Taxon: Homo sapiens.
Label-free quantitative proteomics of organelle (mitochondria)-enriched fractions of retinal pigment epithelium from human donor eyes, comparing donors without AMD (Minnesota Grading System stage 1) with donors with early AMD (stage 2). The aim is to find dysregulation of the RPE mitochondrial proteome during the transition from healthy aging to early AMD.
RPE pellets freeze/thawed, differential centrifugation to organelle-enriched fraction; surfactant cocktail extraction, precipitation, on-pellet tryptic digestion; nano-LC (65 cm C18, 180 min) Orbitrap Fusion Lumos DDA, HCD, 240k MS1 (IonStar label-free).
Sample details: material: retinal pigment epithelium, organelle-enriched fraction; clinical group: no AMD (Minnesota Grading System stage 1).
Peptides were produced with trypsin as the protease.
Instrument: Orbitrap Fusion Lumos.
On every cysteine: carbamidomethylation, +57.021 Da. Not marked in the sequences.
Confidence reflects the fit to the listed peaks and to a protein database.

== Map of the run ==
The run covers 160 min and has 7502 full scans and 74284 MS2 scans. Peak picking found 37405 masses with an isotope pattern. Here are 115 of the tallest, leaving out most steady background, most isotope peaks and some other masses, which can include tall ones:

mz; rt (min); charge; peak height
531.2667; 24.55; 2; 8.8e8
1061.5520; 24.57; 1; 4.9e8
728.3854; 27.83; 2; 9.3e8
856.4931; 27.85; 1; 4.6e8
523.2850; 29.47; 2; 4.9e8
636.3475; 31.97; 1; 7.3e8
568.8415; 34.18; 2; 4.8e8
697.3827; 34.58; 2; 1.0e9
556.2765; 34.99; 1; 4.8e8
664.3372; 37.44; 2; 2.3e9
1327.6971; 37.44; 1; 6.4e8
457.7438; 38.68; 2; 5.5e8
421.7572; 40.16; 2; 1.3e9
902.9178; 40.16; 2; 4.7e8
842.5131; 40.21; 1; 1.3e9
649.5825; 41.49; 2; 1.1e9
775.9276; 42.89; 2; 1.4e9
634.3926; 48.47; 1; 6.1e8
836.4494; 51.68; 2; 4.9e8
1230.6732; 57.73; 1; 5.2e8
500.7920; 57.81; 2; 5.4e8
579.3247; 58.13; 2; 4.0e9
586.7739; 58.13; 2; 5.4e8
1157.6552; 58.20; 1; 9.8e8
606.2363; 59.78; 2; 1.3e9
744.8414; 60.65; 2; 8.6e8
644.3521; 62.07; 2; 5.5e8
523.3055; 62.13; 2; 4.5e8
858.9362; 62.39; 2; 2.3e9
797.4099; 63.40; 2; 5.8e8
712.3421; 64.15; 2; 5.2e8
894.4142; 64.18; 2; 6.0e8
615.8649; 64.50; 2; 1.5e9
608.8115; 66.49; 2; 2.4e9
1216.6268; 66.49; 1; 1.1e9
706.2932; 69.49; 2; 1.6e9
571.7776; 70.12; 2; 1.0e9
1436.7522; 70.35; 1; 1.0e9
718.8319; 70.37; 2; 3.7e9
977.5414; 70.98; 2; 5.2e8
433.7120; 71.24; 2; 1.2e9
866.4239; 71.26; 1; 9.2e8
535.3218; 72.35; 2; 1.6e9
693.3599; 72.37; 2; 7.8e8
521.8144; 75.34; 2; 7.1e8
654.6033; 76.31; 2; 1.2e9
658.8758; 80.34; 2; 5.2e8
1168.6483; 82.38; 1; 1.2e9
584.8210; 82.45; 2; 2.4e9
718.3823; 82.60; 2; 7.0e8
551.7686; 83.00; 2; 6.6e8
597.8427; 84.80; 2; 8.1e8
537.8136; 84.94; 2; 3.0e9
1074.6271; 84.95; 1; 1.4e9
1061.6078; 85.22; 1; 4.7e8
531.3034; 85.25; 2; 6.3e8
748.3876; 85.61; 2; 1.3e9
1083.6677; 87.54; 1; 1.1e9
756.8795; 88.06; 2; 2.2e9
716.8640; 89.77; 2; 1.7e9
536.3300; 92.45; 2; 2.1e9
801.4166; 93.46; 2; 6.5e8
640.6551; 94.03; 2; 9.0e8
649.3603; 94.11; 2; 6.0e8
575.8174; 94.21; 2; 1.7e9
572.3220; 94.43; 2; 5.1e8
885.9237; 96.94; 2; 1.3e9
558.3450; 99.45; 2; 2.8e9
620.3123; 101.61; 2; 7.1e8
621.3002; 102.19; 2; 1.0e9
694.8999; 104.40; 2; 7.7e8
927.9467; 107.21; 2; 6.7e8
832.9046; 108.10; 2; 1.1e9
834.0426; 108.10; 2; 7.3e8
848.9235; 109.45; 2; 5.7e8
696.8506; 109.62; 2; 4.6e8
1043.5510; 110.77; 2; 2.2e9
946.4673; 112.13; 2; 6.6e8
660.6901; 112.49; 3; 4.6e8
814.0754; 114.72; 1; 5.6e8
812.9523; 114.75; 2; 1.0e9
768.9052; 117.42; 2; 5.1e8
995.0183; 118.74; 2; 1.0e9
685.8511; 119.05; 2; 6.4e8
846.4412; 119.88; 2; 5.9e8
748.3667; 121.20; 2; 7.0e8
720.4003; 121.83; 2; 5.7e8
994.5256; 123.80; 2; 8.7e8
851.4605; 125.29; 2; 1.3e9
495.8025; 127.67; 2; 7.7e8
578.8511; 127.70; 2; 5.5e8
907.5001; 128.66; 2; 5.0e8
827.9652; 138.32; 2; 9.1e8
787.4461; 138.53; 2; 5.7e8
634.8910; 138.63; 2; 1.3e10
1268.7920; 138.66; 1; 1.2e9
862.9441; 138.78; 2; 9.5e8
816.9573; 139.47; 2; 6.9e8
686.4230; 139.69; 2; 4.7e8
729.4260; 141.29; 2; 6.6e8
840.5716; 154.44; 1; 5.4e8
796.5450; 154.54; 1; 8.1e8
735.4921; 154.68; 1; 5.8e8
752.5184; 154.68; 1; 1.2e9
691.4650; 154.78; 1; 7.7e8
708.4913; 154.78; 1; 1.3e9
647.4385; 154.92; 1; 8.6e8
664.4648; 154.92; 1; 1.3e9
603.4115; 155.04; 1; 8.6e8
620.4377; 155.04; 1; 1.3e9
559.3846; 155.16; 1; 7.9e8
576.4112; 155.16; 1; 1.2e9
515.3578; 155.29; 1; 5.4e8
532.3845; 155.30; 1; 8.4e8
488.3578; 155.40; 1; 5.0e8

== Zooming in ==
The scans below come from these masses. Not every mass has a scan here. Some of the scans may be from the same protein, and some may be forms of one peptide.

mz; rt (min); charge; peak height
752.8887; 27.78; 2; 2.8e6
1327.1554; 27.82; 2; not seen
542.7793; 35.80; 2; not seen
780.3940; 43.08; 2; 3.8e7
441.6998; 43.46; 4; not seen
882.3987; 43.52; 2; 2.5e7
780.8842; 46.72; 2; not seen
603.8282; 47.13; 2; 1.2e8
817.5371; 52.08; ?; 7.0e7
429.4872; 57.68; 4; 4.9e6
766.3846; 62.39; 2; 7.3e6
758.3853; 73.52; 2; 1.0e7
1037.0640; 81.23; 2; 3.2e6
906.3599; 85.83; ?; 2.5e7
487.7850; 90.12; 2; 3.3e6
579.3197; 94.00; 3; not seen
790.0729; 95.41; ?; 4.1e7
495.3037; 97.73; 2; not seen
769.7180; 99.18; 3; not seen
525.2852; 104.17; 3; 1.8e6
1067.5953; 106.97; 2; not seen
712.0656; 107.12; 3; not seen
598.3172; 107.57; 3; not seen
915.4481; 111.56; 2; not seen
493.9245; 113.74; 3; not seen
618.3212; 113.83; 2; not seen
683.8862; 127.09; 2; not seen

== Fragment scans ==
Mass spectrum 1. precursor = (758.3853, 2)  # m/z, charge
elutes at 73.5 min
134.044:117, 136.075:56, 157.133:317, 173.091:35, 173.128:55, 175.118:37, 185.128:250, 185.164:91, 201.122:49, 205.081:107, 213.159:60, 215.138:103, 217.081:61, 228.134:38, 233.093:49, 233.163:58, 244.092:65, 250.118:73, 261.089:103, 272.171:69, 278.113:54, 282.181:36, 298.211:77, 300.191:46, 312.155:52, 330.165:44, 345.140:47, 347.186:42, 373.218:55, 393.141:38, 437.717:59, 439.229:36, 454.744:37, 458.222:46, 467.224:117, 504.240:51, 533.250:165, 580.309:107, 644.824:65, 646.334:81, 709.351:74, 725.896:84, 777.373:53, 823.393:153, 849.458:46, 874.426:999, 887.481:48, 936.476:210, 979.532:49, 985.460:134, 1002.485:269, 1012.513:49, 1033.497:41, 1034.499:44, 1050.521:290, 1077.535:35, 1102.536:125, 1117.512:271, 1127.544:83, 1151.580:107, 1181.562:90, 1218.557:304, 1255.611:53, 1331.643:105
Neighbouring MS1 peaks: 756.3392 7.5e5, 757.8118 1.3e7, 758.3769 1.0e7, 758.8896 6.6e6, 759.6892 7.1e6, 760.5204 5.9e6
Fragment matches:
m/z 175.12: y1
m/z 272.17: y2
m/z 373.22: y3
m/z 533.25: y4
m/z 646.33: y5
m/z 777.37: y6
m/z 874.43: y7
m/z 437.72: y7++
m/z 1002.49: y8
m/z 1117.51: y9
m/z 1218.56: y10
m/z 1331.64: y11
m/z 185.13: b2
m/z 298.21: b3
m/z 985.46: y8-NH3
m/z 157.13: a2
m/z 215.14: int LT
m/z 217.08: int TD
m/z 244.09: int DQ
m/z 312.16: int LTD-H2O
m/z 330.17: int LTD
m/z 345.14: int TDQ
m/z 458.22: int LTDQ
Candidate peptides: {"AILTDQPMICTPR": "99%"}

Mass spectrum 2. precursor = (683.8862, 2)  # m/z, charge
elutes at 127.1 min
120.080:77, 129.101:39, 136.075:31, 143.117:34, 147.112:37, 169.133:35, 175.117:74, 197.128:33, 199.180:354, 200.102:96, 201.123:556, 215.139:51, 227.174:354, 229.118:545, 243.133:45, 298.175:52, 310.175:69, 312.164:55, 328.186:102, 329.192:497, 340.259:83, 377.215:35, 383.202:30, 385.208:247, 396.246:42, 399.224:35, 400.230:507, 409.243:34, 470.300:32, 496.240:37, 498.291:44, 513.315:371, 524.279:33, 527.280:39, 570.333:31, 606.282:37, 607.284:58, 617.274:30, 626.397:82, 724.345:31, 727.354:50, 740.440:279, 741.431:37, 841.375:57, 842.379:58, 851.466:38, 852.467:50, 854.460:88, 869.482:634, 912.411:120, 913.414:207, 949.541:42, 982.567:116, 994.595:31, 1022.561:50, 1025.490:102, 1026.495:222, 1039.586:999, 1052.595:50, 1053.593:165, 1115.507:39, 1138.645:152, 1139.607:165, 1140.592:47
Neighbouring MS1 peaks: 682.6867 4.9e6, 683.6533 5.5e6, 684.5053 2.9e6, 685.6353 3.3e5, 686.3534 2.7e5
Fragment matches:
m/z 175.12: y1
m/z 329.19: y3
m/z 400.23: y4
m/z 513.32: y5
m/z 626.40: y6
m/z 740.44: y7
m/z 869.48: y8
m/z 982.57: y9
m/z 1039.59: y10
m/z 1138.65: y11
m/z 229.12: b2
m/z 328.19: b3
m/z 385.21: b4
m/z 498.29: b5
m/z 854.46: b8
m/z 312.16: y3-NH3
m/z 383.20: y4-NH3
m/z 851.47: y8-H2O
m/z 1022.56: y10-NH3
m/z 310.18: b3-H2O
m/z 724.35: b7-NH3
m/z 949.54: b9-H2O
m/z 201.12: a2
m/z 470.30: a5
m/z 199.18: int LI-CO
m/z 215.14: int IE-CO
m/z 227.17: int LI
m/z 243.13: int IE
m/z 399.22: int VGIE
Candidate peptides: {"DLVGIENLIAPGR": "99%"}

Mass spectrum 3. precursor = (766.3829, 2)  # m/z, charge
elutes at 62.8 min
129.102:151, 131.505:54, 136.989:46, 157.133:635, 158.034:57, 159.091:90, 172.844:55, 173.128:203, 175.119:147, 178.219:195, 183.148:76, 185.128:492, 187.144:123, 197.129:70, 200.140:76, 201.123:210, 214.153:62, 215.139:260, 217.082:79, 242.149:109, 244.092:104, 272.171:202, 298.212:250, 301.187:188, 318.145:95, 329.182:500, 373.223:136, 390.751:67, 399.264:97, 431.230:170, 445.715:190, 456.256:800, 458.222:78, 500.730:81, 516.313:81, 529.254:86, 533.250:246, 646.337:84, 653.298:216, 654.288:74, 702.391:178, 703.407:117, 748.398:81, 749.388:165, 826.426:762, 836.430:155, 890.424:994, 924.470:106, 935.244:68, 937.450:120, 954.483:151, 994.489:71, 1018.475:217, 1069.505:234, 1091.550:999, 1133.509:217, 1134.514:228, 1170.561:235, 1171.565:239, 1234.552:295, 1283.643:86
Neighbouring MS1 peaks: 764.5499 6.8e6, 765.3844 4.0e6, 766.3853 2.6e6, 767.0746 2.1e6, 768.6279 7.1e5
Compared with scan 1, this peptide measures about 16.00 Da heavier. Shared peaks include that scan's b2, b3, y1, y2, y3, y4 and y5. Moved by the same mass, divided by the ion's charge: that scan's y7 to 890.42, y7++ to 445.72, y8 to 1018.48, y9 to 1133.51, y10 to 1234.55.
Fragment matches:
m/z 175.12: y1
m/z 272.17: y2
m/z 373.22: y3
m/z 533.25: y4
m/z 646.34: y5
m/z 890.42: y7
m/z 445.72: y7++
m/z 1018.48: y8
m/z 1133.51: y9
m/z 1234.55: y10
m/z 185.13: b2
m/z 298.21: b3
m/z 399.26: b4
m/z 826.43: y7-CH4SO
m/z 954.48: y8-CH4SO
m/z 500.73: y8-H2O++
m/z 1069.51: y9-CH4SO
m/z 1170.56: y10-CH4SO
m/z 1283.64: y11-CH4SO
m/z 157.13: a2
m/z 458.22: int LTDQ
m/z 1134.51: y9 isotope
m/z 1171.57: y10-CH4SO isotope
Candidate peptides: {"AILTDQPM(ox)ICTPR": "99%"}

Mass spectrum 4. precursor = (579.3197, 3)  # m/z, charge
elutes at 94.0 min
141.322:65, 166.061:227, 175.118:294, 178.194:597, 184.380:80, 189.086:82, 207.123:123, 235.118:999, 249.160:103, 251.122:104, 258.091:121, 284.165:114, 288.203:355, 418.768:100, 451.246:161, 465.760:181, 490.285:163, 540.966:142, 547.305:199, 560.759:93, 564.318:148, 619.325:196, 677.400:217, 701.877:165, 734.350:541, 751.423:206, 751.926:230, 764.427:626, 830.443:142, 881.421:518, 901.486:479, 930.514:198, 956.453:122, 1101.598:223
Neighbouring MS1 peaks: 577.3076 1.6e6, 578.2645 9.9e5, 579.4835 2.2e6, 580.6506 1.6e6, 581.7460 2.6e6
Fragment matches:
m/z 175.12: y1
m/z 288.20: y2
m/z 564.32: y4
m/z 677.40: y5
m/z 764.43: y6
m/z 901.49: y7
m/z 451.25: y7++
m/z 1101.60: y9
m/z 701.88: y12++
m/z 751.42: y13++
m/z 235.12: b2
m/z 207.12: a2
m/z 189.09: int ST
m/z 751.93: y13++ isotope
Candidate peptides: {"PHVSTLSLHSLFELR": "99%"}

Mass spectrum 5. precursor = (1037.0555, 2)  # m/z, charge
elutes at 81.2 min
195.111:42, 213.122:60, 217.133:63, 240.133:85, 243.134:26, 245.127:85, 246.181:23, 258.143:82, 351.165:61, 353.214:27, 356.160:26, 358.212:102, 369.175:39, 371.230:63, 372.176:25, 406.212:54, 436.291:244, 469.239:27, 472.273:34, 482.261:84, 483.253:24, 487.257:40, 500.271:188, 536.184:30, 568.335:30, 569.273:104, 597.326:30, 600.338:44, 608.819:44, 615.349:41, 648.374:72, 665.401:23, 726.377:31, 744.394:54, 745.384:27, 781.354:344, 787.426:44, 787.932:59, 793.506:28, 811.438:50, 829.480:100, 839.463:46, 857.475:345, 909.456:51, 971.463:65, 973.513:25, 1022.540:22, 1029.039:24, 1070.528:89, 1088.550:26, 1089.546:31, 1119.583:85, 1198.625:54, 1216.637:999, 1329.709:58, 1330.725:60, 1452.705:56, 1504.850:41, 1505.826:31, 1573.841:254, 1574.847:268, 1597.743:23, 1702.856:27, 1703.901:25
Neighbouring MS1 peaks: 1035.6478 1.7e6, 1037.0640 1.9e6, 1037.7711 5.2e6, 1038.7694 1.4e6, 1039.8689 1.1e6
Fragment matches:
m/z 246.18: y2
m/z 406.21: y3
m/z 569.27: y4
m/z 781.35: y6
m/z 909.46: y7
m/z 1022.54: y8
m/z 1119.58: y9
m/z 1216.64: y10
m/z 608.82: y10++
m/z 1329.71: y11
m/z 1573.84: y13
m/z 787.43: y13++
m/z 1702.86: y14
m/z 258.14: b2
m/z 371.23: b3
m/z 500.27: b4
m/z 597.33: b5
m/z 744.39: b6
m/z 857.48: b7
m/z 1504.85: b13
m/z 1198.63: y10-H2O
m/z 240.13: b2-H2O
m/z 353.21: b3-H2O
m/z 482.26: b4-H2O
m/z 483.25: b4-NH3
m/z 726.38: b6-H2O
m/z 839.46: b7-H2O
m/z 472.27: a4
m/z 829.48: a7
m/z 195.11: int PP
m/z 217.13: int PF-CO
m/z 243.13: int EI
m/z 245.13: int PF
m/z 358.21: int PFL
m/z 372.18: int EIE
m/z 436.29: int PPLK
m/z 487.26: int IEPF
m/z 536.18: int PDYC
m/z 648.37: int PPLKPD
m/z 665.40: int PFLPPL
m/z 787.93: y13++ isotope
m/z 1574.85: y13 isotope
Candidate peptides: {"KEIEPFLPPLKPDYCVK": "99%"}

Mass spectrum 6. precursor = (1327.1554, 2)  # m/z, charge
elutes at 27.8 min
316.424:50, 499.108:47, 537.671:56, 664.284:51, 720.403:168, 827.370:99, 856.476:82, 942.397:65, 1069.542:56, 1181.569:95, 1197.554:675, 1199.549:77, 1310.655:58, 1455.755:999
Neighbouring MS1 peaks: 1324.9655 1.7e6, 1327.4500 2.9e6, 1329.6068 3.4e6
Fragment matches: none
Candidate peptides: unassigned

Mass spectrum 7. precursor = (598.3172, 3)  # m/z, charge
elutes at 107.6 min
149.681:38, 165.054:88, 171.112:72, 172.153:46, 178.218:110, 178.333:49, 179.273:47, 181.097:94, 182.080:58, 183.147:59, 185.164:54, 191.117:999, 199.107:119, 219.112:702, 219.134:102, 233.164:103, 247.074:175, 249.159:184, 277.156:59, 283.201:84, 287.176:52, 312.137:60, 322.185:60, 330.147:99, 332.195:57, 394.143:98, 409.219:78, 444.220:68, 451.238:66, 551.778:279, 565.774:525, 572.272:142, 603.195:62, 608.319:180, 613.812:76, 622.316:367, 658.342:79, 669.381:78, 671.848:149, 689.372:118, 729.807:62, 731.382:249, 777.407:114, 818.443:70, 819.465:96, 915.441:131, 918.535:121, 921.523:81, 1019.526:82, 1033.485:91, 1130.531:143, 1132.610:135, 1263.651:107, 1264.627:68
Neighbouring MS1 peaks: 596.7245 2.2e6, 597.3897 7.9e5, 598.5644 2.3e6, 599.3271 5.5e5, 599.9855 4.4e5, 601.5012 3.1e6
Fragment matches:
m/z 219.13: y2
m/z 777.41: y7
m/z 1019.53: y9
m/z 1132.61: y10
m/z 1263.65: y11
m/z 219.11: b2
m/z 332.20: b3
m/z 191.12: a2
m/z 312.14: int PTM-H2O
m/z 330.15: int PTM
m/z 572.27: int PTMLE
Candidate peptides: {"AFLPTMLEINHGHIVT": "99%"}

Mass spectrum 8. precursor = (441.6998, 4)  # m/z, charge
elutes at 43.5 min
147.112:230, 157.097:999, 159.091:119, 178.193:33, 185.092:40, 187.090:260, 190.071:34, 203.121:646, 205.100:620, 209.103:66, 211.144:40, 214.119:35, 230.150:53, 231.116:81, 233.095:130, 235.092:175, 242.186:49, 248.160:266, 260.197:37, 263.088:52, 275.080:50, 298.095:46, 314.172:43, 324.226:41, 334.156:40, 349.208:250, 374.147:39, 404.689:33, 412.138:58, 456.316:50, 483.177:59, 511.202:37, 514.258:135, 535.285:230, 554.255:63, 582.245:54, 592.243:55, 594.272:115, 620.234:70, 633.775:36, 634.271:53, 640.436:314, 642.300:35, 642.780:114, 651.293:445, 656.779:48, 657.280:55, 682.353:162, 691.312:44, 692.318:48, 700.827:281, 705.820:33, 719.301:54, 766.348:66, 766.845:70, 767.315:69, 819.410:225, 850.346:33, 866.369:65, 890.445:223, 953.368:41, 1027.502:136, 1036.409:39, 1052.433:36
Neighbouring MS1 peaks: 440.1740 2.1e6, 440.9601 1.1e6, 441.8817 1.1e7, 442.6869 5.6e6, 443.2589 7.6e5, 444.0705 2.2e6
Fragment matches:
m/z 147.11: y1
m/z 248.16: y2
m/z 349.21: y3
m/z 535.29: y4
m/z 682.35: y5
m/z 819.41: y6
m/z 890.45: y7
m/z 1027.50: y8
m/z 514.26: y8++
m/z 594.27: y9++
m/z 651.29: y10++
m/z 700.83: y11++
m/z 766.35: y12++
m/z 233.10: b2
m/z 230.15: y2-H2O
m/z 642.78: y10-NH3++
m/z 692.32: y11-NH3++
m/z 205.10: a2
m/z 203.12: int MV-CO
m/z 209.10: int HA
m/z 214.12: int VN
m/z 231.12: int MV
m/z 235.09: int MM-CO
m/z 263.09: int MM
m/z 275.08: int NC
m/z 298.10: int CH
m/z 334.16: int FW
m/z 374.15: int VNC
m/z 412.14: int NCH
m/z 483.18: int NCHA
m/z 159.09: W immonium
m/z 766.85: y12++ isotope
Candidate peptides: {"TMMVNCHAHFWTTK": "99%"}

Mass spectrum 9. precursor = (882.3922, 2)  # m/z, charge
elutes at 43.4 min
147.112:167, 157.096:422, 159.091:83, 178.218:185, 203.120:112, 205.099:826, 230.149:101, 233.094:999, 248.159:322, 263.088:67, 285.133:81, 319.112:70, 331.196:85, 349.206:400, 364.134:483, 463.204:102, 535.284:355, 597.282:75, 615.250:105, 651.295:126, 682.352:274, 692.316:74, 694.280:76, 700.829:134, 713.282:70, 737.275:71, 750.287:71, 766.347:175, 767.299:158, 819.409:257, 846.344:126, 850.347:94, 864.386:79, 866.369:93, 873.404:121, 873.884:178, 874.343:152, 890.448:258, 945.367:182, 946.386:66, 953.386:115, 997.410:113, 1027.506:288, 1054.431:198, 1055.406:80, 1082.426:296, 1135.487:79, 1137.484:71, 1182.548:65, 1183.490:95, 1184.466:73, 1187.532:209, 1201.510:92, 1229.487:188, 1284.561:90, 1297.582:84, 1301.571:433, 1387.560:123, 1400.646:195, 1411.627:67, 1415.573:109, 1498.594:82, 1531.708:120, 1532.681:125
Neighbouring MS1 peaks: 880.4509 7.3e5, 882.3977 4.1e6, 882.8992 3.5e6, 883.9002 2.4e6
The same neutral mass as scan 8, at another charge and at about the same time. Shared peaks include scan 8's y4, y5, y6, y7, y8, y10++, y11++ and y12++.
Fragment matches:
m/z 147.11: y1
m/z 248.16: y2
m/z 349.21: y3
m/z 535.28: y4
m/z 682.35: y5
m/z 819.41: y6
m/z 890.45: y7
m/z 1027.51: y8
m/z 1187.53: y9
m/z 1301.57: y10
m/z 651.30: y10++
m/z 1400.65: y11
m/z 700.83: y11++
m/z 766.35: y12++
m/z 233.09: b2
m/z 364.13: b3
m/z 463.20: b4
m/z 737.28: b6
m/z 945.37: b8
m/z 1082.43: b9
m/z 1229.49: b10
m/z 615.25: b10++
m/z 1415.57: b11
m/z 230.15: y2-H2O
m/z 331.20: y3-H2O
m/z 1284.56: y10-NH3
m/z 692.32: y11-NH3++
m/z 205.10: a2
m/z 1054.43: a9
m/z 873.88: precursor-NH3++
m/z 263.09: int MM
m/z 285.13: int HF
m/z 159.09: W immonium
Candidate peptides: {"TMMVNCHAHFWTTK": "99%"}

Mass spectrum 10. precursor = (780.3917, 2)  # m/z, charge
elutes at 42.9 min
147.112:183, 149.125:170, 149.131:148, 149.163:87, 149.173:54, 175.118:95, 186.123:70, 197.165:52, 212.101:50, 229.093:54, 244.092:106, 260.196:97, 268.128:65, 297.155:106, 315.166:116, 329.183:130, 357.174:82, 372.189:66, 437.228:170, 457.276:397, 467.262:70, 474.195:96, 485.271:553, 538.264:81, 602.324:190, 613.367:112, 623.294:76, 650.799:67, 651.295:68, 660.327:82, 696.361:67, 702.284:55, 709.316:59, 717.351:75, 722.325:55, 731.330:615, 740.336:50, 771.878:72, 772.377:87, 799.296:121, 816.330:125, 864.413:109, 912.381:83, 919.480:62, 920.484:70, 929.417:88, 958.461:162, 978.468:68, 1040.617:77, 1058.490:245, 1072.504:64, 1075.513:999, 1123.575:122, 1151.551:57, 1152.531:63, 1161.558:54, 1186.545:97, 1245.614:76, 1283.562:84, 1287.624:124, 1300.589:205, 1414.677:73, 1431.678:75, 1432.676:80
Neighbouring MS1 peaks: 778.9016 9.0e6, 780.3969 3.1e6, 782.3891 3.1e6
Fragment matches:
m/z 147.11: y1
m/z 260.20: y2
m/z 602.32: y5
m/z 717.35: y6
m/z 864.41: y7
m/z 978.47: y8
m/z 1075.51: y9
m/z 538.26: y9++
m/z 1245.61: y11
m/z 1431.68: y13
m/z 186.12: b2
m/z 315.17: b3
m/z 372.19: b4
m/z 485.27: b5
m/z 696.36: b7
m/z 958.46: b9
m/z 1072.50: b10
m/z 1186.55: b11
m/z 1300.59: b12
m/z 650.80: b12++
m/z 1058.49: y9-NH3
m/z 297.16: b3-H2O
m/z 467.26: b5-H2O
m/z 1283.56: b12-NH3
m/z 457.28: a5
m/z 771.88: precursor-NH3++
m/z 212.10: int PN
m/z 229.09: int NN
m/z 244.09: int GEG
m/z 357.17: int GEGL
m/z 474.20: int PNFD
m/z 702.28: int PNFDNN
m/z 651.30: b12++ isotope
m/z 772.38: precursor-NH3++ isotope
m/z 1432.68: y13 isotope
Candidate peptides: {"KGEGLPNFDNNNIK": "99%"}

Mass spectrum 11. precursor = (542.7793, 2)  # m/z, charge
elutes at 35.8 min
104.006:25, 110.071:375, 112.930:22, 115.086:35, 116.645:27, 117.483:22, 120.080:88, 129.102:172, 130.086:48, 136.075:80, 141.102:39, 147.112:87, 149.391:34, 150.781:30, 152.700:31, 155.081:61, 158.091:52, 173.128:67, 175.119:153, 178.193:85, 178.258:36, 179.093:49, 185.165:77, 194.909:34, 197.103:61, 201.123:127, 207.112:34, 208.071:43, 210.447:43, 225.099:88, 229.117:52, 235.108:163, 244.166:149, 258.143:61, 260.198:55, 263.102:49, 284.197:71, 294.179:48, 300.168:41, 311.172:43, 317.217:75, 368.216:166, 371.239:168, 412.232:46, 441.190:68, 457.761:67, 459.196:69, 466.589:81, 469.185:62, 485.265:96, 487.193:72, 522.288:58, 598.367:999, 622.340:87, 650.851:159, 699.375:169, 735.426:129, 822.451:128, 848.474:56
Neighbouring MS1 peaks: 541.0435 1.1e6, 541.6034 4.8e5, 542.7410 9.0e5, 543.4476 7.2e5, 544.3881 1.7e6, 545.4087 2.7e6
Fragment matches:
m/z 175.12: y1
m/z 598.37: y5
m/z 735.43: y6
m/z 368.22: y6++
m/z 822.45: y7
m/z 485.27: y8++
m/z 263.10: b2
m/z 487.19: b4
m/z 158.09: y1-NH3
m/z 469.19: b4-H2O
m/z 235.11: a2
m/z 459.20: a4
m/z 197.10: int SH-CO
m/z 225.10: int SH
m/z 311.17: int PNV
m/z 110.07: H immonium
m/z 120.08: F immonium
Candidate peptides: {"DFSHPNVIR": "99%"}

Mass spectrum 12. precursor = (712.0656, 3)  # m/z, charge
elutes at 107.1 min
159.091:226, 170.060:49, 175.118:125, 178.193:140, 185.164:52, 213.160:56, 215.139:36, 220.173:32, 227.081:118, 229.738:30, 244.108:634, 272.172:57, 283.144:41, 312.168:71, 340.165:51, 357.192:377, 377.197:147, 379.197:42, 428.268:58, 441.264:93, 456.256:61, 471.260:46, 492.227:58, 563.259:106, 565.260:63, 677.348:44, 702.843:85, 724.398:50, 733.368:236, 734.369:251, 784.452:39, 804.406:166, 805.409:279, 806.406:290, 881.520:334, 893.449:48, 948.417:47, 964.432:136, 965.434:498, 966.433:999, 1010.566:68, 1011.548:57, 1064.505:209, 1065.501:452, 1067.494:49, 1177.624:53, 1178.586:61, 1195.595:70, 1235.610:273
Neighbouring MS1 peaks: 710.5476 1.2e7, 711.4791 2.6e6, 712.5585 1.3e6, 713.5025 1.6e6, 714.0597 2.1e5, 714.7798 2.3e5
Fragment matches:
m/z 175.12: y1
m/z 272.17: y2
m/z 881.52: y8
m/z 441.26: y8++
m/z 1010.57: y9
m/z 471.26: b5
m/z 724.40: b8
m/z 1011.55: b11
Candidate peptides: {"LGAQTPVGVSTLEPGQTLLPR": "90%"}

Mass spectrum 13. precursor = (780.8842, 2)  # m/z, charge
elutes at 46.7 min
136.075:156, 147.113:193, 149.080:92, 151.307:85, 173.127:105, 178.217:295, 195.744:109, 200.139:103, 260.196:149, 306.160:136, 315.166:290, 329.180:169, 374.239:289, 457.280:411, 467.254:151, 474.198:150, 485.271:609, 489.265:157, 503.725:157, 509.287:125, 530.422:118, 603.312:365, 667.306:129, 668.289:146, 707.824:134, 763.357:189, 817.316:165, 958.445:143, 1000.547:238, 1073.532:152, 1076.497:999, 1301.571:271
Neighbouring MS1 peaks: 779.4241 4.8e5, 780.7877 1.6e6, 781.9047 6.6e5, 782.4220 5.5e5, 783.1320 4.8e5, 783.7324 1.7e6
Relative to scan 10, this peptide measures about 0.98 Da heavier. Shared peaks include scan 10's b3, b5, y1 and y2. Shifted by that mass: scan 10's b12 to 1301.57, y5 to 603.31, y9 to 1076.50.
Fragment matches:
m/z 147.11: y1
m/z 260.20: y2
m/z 374.24: y3
m/z 489.27: y4
m/z 603.31: y5
m/z 1076.50: y9
m/z 315.17: b3
m/z 485.27: b5
m/z 1301.57: b12
m/z 474.20: int PNFD
Candidate peptides: {"KGEGLPNFDNN(deam)NIK": "75%", "KGEGLPNFDNNN(deam)IK": "20%"}

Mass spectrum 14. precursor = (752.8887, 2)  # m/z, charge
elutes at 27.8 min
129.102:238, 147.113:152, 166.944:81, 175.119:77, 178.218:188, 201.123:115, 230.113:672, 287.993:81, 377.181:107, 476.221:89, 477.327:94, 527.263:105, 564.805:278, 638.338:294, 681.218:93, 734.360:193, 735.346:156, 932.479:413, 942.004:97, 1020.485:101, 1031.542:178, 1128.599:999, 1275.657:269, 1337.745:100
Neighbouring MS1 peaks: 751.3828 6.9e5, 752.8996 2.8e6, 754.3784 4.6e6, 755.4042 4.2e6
Fragment matches:
m/z 175.12: y1
m/z 932.48: y8
m/z 1031.54: y9
m/z 1128.60: y10
m/z 564.81: y10++
m/z 1275.66: y11
m/z 638.34: y11++
m/z 230.11: b2
m/z 377.18: b3
Candidate peptides: {"TQFPVSTESQKPR": "90%"}

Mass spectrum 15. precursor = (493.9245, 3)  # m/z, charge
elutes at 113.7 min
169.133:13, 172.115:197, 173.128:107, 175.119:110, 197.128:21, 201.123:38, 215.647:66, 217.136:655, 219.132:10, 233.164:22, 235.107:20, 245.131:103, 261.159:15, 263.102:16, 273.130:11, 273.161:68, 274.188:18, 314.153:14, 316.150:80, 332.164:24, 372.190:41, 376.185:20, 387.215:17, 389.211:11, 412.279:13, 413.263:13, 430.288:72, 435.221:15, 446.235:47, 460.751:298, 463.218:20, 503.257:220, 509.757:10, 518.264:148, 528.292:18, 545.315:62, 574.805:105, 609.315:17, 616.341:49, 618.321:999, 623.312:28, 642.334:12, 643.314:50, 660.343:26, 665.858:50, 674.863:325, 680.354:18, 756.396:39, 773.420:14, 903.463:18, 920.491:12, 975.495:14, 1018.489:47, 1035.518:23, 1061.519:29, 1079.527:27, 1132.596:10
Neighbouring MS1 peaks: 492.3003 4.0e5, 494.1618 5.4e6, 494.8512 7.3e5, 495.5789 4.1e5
Fragment matches:
m/z 175.12: y1
m/z 430.29: y3
m/z 215.65: y3++
m/z 545.32: y4
m/z 273.16: y4++
m/z 660.34: y5
m/z 773.42: y6
m/z 387.22: y6++
m/z 920.49: y7
m/z 460.75: y7++
m/z 1035.52: y8
m/z 518.26: y8++
m/z 574.81: y9++
m/z 618.32: y10++
m/z 674.86: y11++
m/z 245.13: b2
m/z 332.16: b3
m/z 412.28: y3-H2O
m/z 413.26: y3-NH3
m/z 528.29: y4-NH3
m/z 642.33: y5-H2O
m/z 643.31: y5-NH3
m/z 756.40: y6-NH3
m/z 903.46: y7-NH3
m/z 1018.49: y8-NH3
m/z 609.32: y10-H2O++
m/z 665.86: y11-H2O++
m/z 314.15: b3-H2O
m/z 217.14: a2
m/z 173.13: int LS-CO
m/z 201.12: int LS
m/z 233.16: int FL-CO
m/z 235.11: int DF-CO
m/z 261.16: int FL
m/z 263.10: int DF
m/z 316.15: int SLD
m/z 376.19: int LDF
m/z 463.22: int SLDF
Candidate peptides: {"MLSLDFLDDVRR": "99%"}

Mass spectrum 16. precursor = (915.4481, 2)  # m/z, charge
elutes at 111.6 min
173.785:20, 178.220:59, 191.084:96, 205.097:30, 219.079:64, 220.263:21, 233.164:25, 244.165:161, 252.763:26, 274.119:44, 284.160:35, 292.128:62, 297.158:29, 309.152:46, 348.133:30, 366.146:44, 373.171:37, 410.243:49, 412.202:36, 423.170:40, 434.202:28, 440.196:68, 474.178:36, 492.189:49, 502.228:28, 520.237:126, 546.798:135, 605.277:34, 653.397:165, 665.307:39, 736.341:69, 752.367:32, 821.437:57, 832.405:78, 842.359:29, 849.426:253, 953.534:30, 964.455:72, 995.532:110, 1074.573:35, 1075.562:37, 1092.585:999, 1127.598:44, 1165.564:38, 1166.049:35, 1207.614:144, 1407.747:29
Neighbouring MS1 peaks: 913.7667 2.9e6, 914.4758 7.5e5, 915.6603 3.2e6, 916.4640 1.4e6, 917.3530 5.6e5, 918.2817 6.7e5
Fragment matches:
m/z 244.17: y2
m/z 653.40: y6
m/z 995.53: y9
m/z 1092.59: y10
m/z 546.80: y10++
m/z 1207.61: y11
m/z 1407.75: y13
m/z 219.08: b2
m/z 366.15: b3
m/z 423.17: b4
m/z 1075.56: y10-NH3
m/z 348.13: b3-H2O
m/z 492.19: b5-H2O
m/z 605.28: b6-H2O
m/z 191.08: a2
m/z 205.10: int FG
m/z 274.12: int FGS-H2O
m/z 292.13: int FGS
m/z 309.15: int PPN
m/z 373.17: int GSLD
m/z 440.20: int PPNM
m/z 665.31: int PPNMPQ
Candidate peptides: {"SMFGSLDPPNMPQALPK": "99%"}

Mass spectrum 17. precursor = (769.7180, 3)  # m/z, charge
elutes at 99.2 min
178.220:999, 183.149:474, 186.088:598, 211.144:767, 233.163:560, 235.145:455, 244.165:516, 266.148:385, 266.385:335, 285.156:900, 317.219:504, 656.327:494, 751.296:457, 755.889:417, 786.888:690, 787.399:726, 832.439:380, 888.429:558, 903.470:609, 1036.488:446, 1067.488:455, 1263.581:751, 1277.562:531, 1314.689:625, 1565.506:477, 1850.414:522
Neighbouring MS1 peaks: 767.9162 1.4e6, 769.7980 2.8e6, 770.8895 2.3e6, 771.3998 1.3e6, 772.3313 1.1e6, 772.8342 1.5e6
Fragment matches:
m/z 317.22: y3
m/z 888.43: y8
m/z 1263.58: y11
m/z 186.09: b2
m/z 285.16: b3
Candidate peptides: {"QGVYVTSPLVNNFTMHSDLGK": "90%"}

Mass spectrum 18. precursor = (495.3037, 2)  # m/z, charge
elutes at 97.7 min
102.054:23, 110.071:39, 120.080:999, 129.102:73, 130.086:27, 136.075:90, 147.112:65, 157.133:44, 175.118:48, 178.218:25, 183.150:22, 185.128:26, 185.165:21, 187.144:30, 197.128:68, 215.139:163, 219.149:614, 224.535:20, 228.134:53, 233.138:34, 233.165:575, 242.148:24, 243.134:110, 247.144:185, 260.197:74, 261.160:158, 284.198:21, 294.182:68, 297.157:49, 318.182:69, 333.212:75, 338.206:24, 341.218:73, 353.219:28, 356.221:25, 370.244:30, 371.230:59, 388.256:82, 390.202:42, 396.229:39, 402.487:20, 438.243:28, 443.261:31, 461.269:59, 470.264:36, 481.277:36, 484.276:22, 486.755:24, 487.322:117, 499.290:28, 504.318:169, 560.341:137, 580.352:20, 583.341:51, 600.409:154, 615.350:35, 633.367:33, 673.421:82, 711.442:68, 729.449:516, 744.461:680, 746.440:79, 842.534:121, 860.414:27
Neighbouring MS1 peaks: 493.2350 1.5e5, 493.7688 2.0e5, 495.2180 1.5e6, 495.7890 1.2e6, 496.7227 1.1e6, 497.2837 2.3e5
Fragment matches:
m/z 147.11: y1
m/z 260.20: y2
m/z 388.26: y3
m/z 487.32: y4
m/z 600.41: y5
m/z 729.45: y6
m/z 842.53: y7
m/z 261.16: b2
m/z 390.20: b3
m/z 129.10: y1-H2O
m/z 130.09: y1-NH3
m/z 370.24: y3-H2O
m/z 371.23: y3-NH3
m/z 711.44: y6-H2O
m/z 356.22: y6-H2O++
m/z 233.17: a2
m/z 215.14: int LE-CO
m/z 228.13: int VQ
m/z 242.15: int QL
m/z 243.13: int LE
m/z 341.22: int LVQ
m/z 470.26: int ELVQ
m/z 102.05: E immonium
m/z 120.08: F immonium
Candidate peptides: {"FLELVQLK": "99%"}

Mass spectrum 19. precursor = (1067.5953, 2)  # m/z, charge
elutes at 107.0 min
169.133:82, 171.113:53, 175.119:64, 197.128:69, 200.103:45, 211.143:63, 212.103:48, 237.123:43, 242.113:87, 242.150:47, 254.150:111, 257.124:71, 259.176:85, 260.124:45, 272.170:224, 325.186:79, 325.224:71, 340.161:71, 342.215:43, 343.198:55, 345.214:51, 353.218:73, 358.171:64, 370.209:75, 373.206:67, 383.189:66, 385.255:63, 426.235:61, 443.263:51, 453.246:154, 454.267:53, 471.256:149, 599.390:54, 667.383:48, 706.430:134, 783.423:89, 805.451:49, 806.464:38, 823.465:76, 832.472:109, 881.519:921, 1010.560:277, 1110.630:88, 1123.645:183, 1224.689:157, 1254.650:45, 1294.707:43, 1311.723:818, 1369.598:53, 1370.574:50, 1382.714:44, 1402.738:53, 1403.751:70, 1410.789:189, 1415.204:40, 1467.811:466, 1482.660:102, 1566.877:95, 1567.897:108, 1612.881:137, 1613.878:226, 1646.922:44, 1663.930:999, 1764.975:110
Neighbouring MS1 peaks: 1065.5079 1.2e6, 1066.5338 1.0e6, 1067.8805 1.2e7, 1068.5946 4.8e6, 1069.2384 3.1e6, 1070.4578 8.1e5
The same neutral mass as scan 12, at another charge and at about the same time. Recurring here: that scan's b5, y1, y2, y8 and y9.
Fragment matches:
m/z 175.12: y1
m/z 272.17: y2
m/z 385.26: y3
m/z 599.39: y5
m/z 881.52: y8
m/z 1010.56: y9
m/z 1123.65: y10
m/z 1224.69: y11
m/z 1311.72: y12
m/z 1410.79: y13
m/z 1467.81: y14
m/z 1566.88: y15
m/z 1663.93: y16
m/z 832.47: y16++
m/z 1764.98: y17
m/z 171.11: b2
m/z 242.15: b3
m/z 370.21: b4
m/z 471.26: b5
m/z 667.38: b7
m/z 823.47: b9
m/z 1294.71: y12-NH3
m/z 1646.92: y16-NH3
m/z 453.25: b5-H2O
m/z 805.45: b9-H2O
m/z 342.22: a4
m/z 443.26: a5
m/z 169.13: int PV-CO
m/z 197.13: int PV
m/z 200.10: int AQ
m/z 211.14: int LP
m/z 254.15: int PVG
m/z 257.12: int GAQ
m/z 325.19: int QTL-H2O
m/z 343.20: int QTL
m/z 353.22: int PVGV
m/z 358.17: int GAQT
m/z 426.24: int QTPV
Candidate peptides: {"LGAQTPVGVSTLEPGQTLLPR": "99%"}
Likely also present: TTGIVM(ox)DSGDGVTHTVPIYEGYALPHAILR [z=3] - b3 260.12, b4 373.21, y6 706.43, y12 1402.74, y14 1612.88

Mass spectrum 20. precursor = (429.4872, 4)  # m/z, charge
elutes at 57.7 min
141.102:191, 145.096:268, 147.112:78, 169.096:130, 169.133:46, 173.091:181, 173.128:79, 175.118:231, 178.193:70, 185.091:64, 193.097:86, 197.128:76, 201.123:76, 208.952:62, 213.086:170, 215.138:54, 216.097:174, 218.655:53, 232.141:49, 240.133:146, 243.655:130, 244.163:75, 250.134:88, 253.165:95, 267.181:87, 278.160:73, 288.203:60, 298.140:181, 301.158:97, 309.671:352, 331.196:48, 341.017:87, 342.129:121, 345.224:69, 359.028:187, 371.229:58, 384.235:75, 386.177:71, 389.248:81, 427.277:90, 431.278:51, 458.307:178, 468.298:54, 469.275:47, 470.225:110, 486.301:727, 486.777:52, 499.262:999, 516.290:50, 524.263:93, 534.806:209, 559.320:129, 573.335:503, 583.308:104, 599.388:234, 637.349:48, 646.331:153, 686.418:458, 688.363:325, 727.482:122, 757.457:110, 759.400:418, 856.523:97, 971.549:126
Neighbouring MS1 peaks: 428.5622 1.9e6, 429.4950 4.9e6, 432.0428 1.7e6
Fragment matches:
m/z 175.12: y1
m/z 288.20: y2
m/z 389.25: y3
m/z 486.30: y4
m/z 243.66: y4++
m/z 599.39: y5
m/z 727.48: y6
m/z 856.52: y7
m/z 971.55: y8
m/z 534.81: y9++
m/z 384.24: b3
m/z 499.26: b4
m/z 250.13: b4++
m/z 646.33: b5
m/z 468.30: y4-H2O
m/z 469.28: y4-NH3
m/z 253.17: b2-NH3
m/z 342.13: int PDE
m/z 371.23: int EKI
m/z 386.18: int RND
m/z 470.23: int PDEK
m/z 583.31: int PDEKI
Candidate peptides: {"LRNDFPDEKIPTLR via the M+1 peak": "90%"}
Likely also present: TAIDLIGR [z=2] - b2 173.09, y2 232.14, y3 345.22, y4 458.31, y5 573.34, y6 686.42, y7 757.46

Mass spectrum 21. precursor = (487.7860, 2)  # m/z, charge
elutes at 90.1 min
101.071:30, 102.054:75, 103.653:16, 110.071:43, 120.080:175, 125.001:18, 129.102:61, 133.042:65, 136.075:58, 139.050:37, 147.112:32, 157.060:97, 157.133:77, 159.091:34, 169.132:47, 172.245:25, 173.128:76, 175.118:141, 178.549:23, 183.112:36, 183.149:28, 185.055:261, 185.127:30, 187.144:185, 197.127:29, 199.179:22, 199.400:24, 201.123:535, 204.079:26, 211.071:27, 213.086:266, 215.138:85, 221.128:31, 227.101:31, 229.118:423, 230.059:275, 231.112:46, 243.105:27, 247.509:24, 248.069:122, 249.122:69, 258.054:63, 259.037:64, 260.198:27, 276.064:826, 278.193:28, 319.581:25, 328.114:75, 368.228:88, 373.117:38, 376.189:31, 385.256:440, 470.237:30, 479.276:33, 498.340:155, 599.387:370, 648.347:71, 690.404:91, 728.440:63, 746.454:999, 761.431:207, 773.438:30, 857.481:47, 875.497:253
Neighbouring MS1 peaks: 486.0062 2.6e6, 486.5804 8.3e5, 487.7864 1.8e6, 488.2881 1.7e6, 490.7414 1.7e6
Fragment matches:
m/z 175.12: y1
m/z 385.26: y3
m/z 498.34: y4
m/z 599.39: y5
m/z 746.45: y6
m/z 875.50: y7
m/z 229.12: b2
m/z 376.19: b3
m/z 368.23: y3-NH3
m/z 728.44: y6-H2O
m/z 857.48: y7-H2O
m/z 201.12: a2
m/z 479.28: precursor-NH3++
m/z 187.14: int TI-CO
m/z 197.13: int TI-H2O
m/z 215.14: int TI
m/z 221.13: int FT-CO
m/z 231.11: int FT-H2O
m/z 249.12: int FT
m/z 102.05: E immonium
m/z 120.08: F immonium
Candidate peptides: {"VEFTIPLR": "99%"}

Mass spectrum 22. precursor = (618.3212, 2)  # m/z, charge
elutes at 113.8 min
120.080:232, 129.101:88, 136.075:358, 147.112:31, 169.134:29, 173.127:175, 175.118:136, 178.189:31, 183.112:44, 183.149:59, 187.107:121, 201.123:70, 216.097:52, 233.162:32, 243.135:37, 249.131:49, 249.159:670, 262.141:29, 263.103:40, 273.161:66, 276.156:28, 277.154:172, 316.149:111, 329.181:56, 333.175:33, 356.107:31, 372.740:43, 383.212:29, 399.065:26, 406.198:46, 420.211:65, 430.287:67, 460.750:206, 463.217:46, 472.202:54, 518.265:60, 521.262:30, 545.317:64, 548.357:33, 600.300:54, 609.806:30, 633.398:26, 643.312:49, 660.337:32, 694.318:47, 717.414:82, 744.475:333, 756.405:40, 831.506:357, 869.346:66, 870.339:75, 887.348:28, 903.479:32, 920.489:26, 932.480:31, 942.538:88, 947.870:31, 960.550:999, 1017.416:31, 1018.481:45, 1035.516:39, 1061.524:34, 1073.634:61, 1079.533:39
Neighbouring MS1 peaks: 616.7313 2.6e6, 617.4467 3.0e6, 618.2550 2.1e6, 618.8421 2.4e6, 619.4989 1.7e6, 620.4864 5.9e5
Relative to scan 15, this peptide measures about 244.12 Da lighter. The peaks in common include that scan's y1, y3, y4, y5, y7, y7++, y8 and y8++.
Fragment matches:
m/z 175.12: y1
m/z 430.29: y3
m/z 545.32: y4
m/z 660.34: y5
m/z 920.49: y7
m/z 460.75: y7++
m/z 1035.52: y8
m/z 518.27: y8++
m/z 201.12: b2
m/z 316.15: b3
m/z 463.22: b4
m/z 1061.52: b9
m/z 643.31: y5-NH3
m/z 756.41: y6-NH3
m/z 1018.48: y8-NH3
m/z 183.11: b2-H2O
m/z 173.13: a2
m/z 609.81: precursor-NH3++
m/z 120.08: F immonium
Candidate peptides: {"SLDFLDDVRR": "99%"}

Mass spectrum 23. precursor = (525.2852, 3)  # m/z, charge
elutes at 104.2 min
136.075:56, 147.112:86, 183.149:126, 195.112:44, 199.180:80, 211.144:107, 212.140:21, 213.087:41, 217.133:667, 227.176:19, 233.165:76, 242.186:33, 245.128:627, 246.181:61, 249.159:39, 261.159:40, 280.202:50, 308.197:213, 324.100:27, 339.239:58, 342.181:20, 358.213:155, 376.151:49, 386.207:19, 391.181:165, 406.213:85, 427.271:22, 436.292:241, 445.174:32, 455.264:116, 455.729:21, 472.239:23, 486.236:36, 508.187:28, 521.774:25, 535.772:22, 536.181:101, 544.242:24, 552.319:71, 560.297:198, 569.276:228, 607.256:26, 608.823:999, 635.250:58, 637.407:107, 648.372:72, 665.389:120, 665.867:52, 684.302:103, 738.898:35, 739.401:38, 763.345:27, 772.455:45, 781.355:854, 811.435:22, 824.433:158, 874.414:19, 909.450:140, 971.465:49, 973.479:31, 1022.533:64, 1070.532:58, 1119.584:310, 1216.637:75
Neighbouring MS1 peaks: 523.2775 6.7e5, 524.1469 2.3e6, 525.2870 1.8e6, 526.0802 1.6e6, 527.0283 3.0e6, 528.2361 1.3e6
Relative to scan 5, this peptide measures about 499.26 Da lighter. Recurring here: scan 5's y3, y4, y6, y7, y8, y9, y10 and y10++. Shifted by that mass: scan 5's b6 to 245.13 (b2 here), b7 to 358.21 (b3 here).
Fragment matches:
m/z 147.11: y1
m/z 246.18: y2
m/z 406.21: y3
m/z 569.28: y4
m/z 684.30: y5
m/z 781.36: y6
m/z 391.18: y6++
m/z 909.45: y7
m/z 1022.53: y8
m/z 1119.58: y9
m/z 560.30: y9++
m/z 1216.64: y10
m/z 608.82: y10++
m/z 738.90: y12++
m/z 245.13: b2
m/z 358.21: b3
m/z 455.26: b4
m/z 552.32: b5
m/z 763.35: y6-H2O
m/z 217.13: a2
m/z 427.27: a4
m/z 183.15: int LP-CO
m/z 195.11: int PP
m/z 211.14: int LP
m/z 213.09: int PD
m/z 233.17: int FL-CO
m/z 242.19: int LK
m/z 261.16: int FL
m/z 308.20: int LPP
m/z 324.10: int YC
m/z 339.24: int PLK
m/z 376.15: int PDY
m/z 436.29: int PPLK
m/z 536.18: int PDYC
m/z 635.25: int PDYCV
m/z 648.37: int PPLKPD
m/z 136.08: Y immonium
m/z 739.40: y12++ isotope
Candidate peptides: {"PFLPPLKPDYCVK": "99%"}

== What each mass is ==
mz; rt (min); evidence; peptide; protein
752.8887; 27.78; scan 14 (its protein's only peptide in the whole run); TQFPVSTESQKPR; BBS4 (rests on one peptide)
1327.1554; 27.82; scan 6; unlabelled; -
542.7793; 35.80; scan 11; DFSHPNVIR; MERTK
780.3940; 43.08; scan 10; KGEGLPNFDNNNIK; DNAJB11
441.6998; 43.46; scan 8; TMMVNCHAHFWTTK; RDH10
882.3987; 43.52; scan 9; TMMVNCHAHFWTTK; RDH10
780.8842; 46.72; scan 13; KGEGLPNFDNN(deam)NIK (site uncertain); DNAJB11
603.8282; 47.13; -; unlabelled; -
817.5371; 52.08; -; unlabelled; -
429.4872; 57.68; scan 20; LRNDFPDEKIPTLR via the M+1 peak; GDE1
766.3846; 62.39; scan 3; AILTDQPM(ox)ICTPR; RDH10
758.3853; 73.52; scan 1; AILTDQPMICTPR; RDH10
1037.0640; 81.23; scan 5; KEIEPFLPPLKPDYCVK; RDH10
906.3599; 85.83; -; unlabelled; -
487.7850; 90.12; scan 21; VEFTIPLR; DPY19L3
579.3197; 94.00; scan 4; PHVSTLSLHSLFELR; SLC4A5
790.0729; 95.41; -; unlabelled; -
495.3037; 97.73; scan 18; FLELVQLK; PIK3R4
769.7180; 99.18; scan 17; QGVYVTSPLVNNFTMHSDLGK; VPS37A
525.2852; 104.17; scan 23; PFLPPLKPDYCVK; RDH10
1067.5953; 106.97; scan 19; LGAQTPVGVSTLEPGQTLLPR; FARP2
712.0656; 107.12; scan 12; LGAQTPVGVSTLEPGQTLLPR; FARP2
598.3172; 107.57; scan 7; AFLPTMLEINHGHIVT; RDH10
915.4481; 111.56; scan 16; SMFGSLDPPNMPQALPK; PIK3R4
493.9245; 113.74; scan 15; MLSLDFLDDVRR; SEC11A
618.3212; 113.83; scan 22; SLDFLDDVRR; SEC11A
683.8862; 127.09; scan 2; DLVGIENLIAPGR; FARP2

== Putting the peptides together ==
- Scans 1, 3, 5, 7, 8, 9 and 23: 5 peptides of Retinol dehydrogenase 10 (RDH10, Q8IZV5). These scans cover residues 165-194, 258-274 and 279-291 of its 341 residues.
- Scans 2, 12 and 19: 2 peptides of FERM, ARHGEF and pleckstrin domain-containing protein 2 (FARP2, O94887). These scans cover residues 18-38 and 742-754 of its 1054 residues.
- Scans 15 and 22: 2 peptides of Signal peptidase complex catalytic subunit SEC11A (SEC11A, P67812). These scans cover residues 1-12 of its 179 residues.
- Scans 16 and 18: 2 peptides of Phosphoinositide 3-kinase regulatory subunit 4 (PIK3R4, Q99570). These scans cover residues 496-503 and 861-877 of its 1358 residues.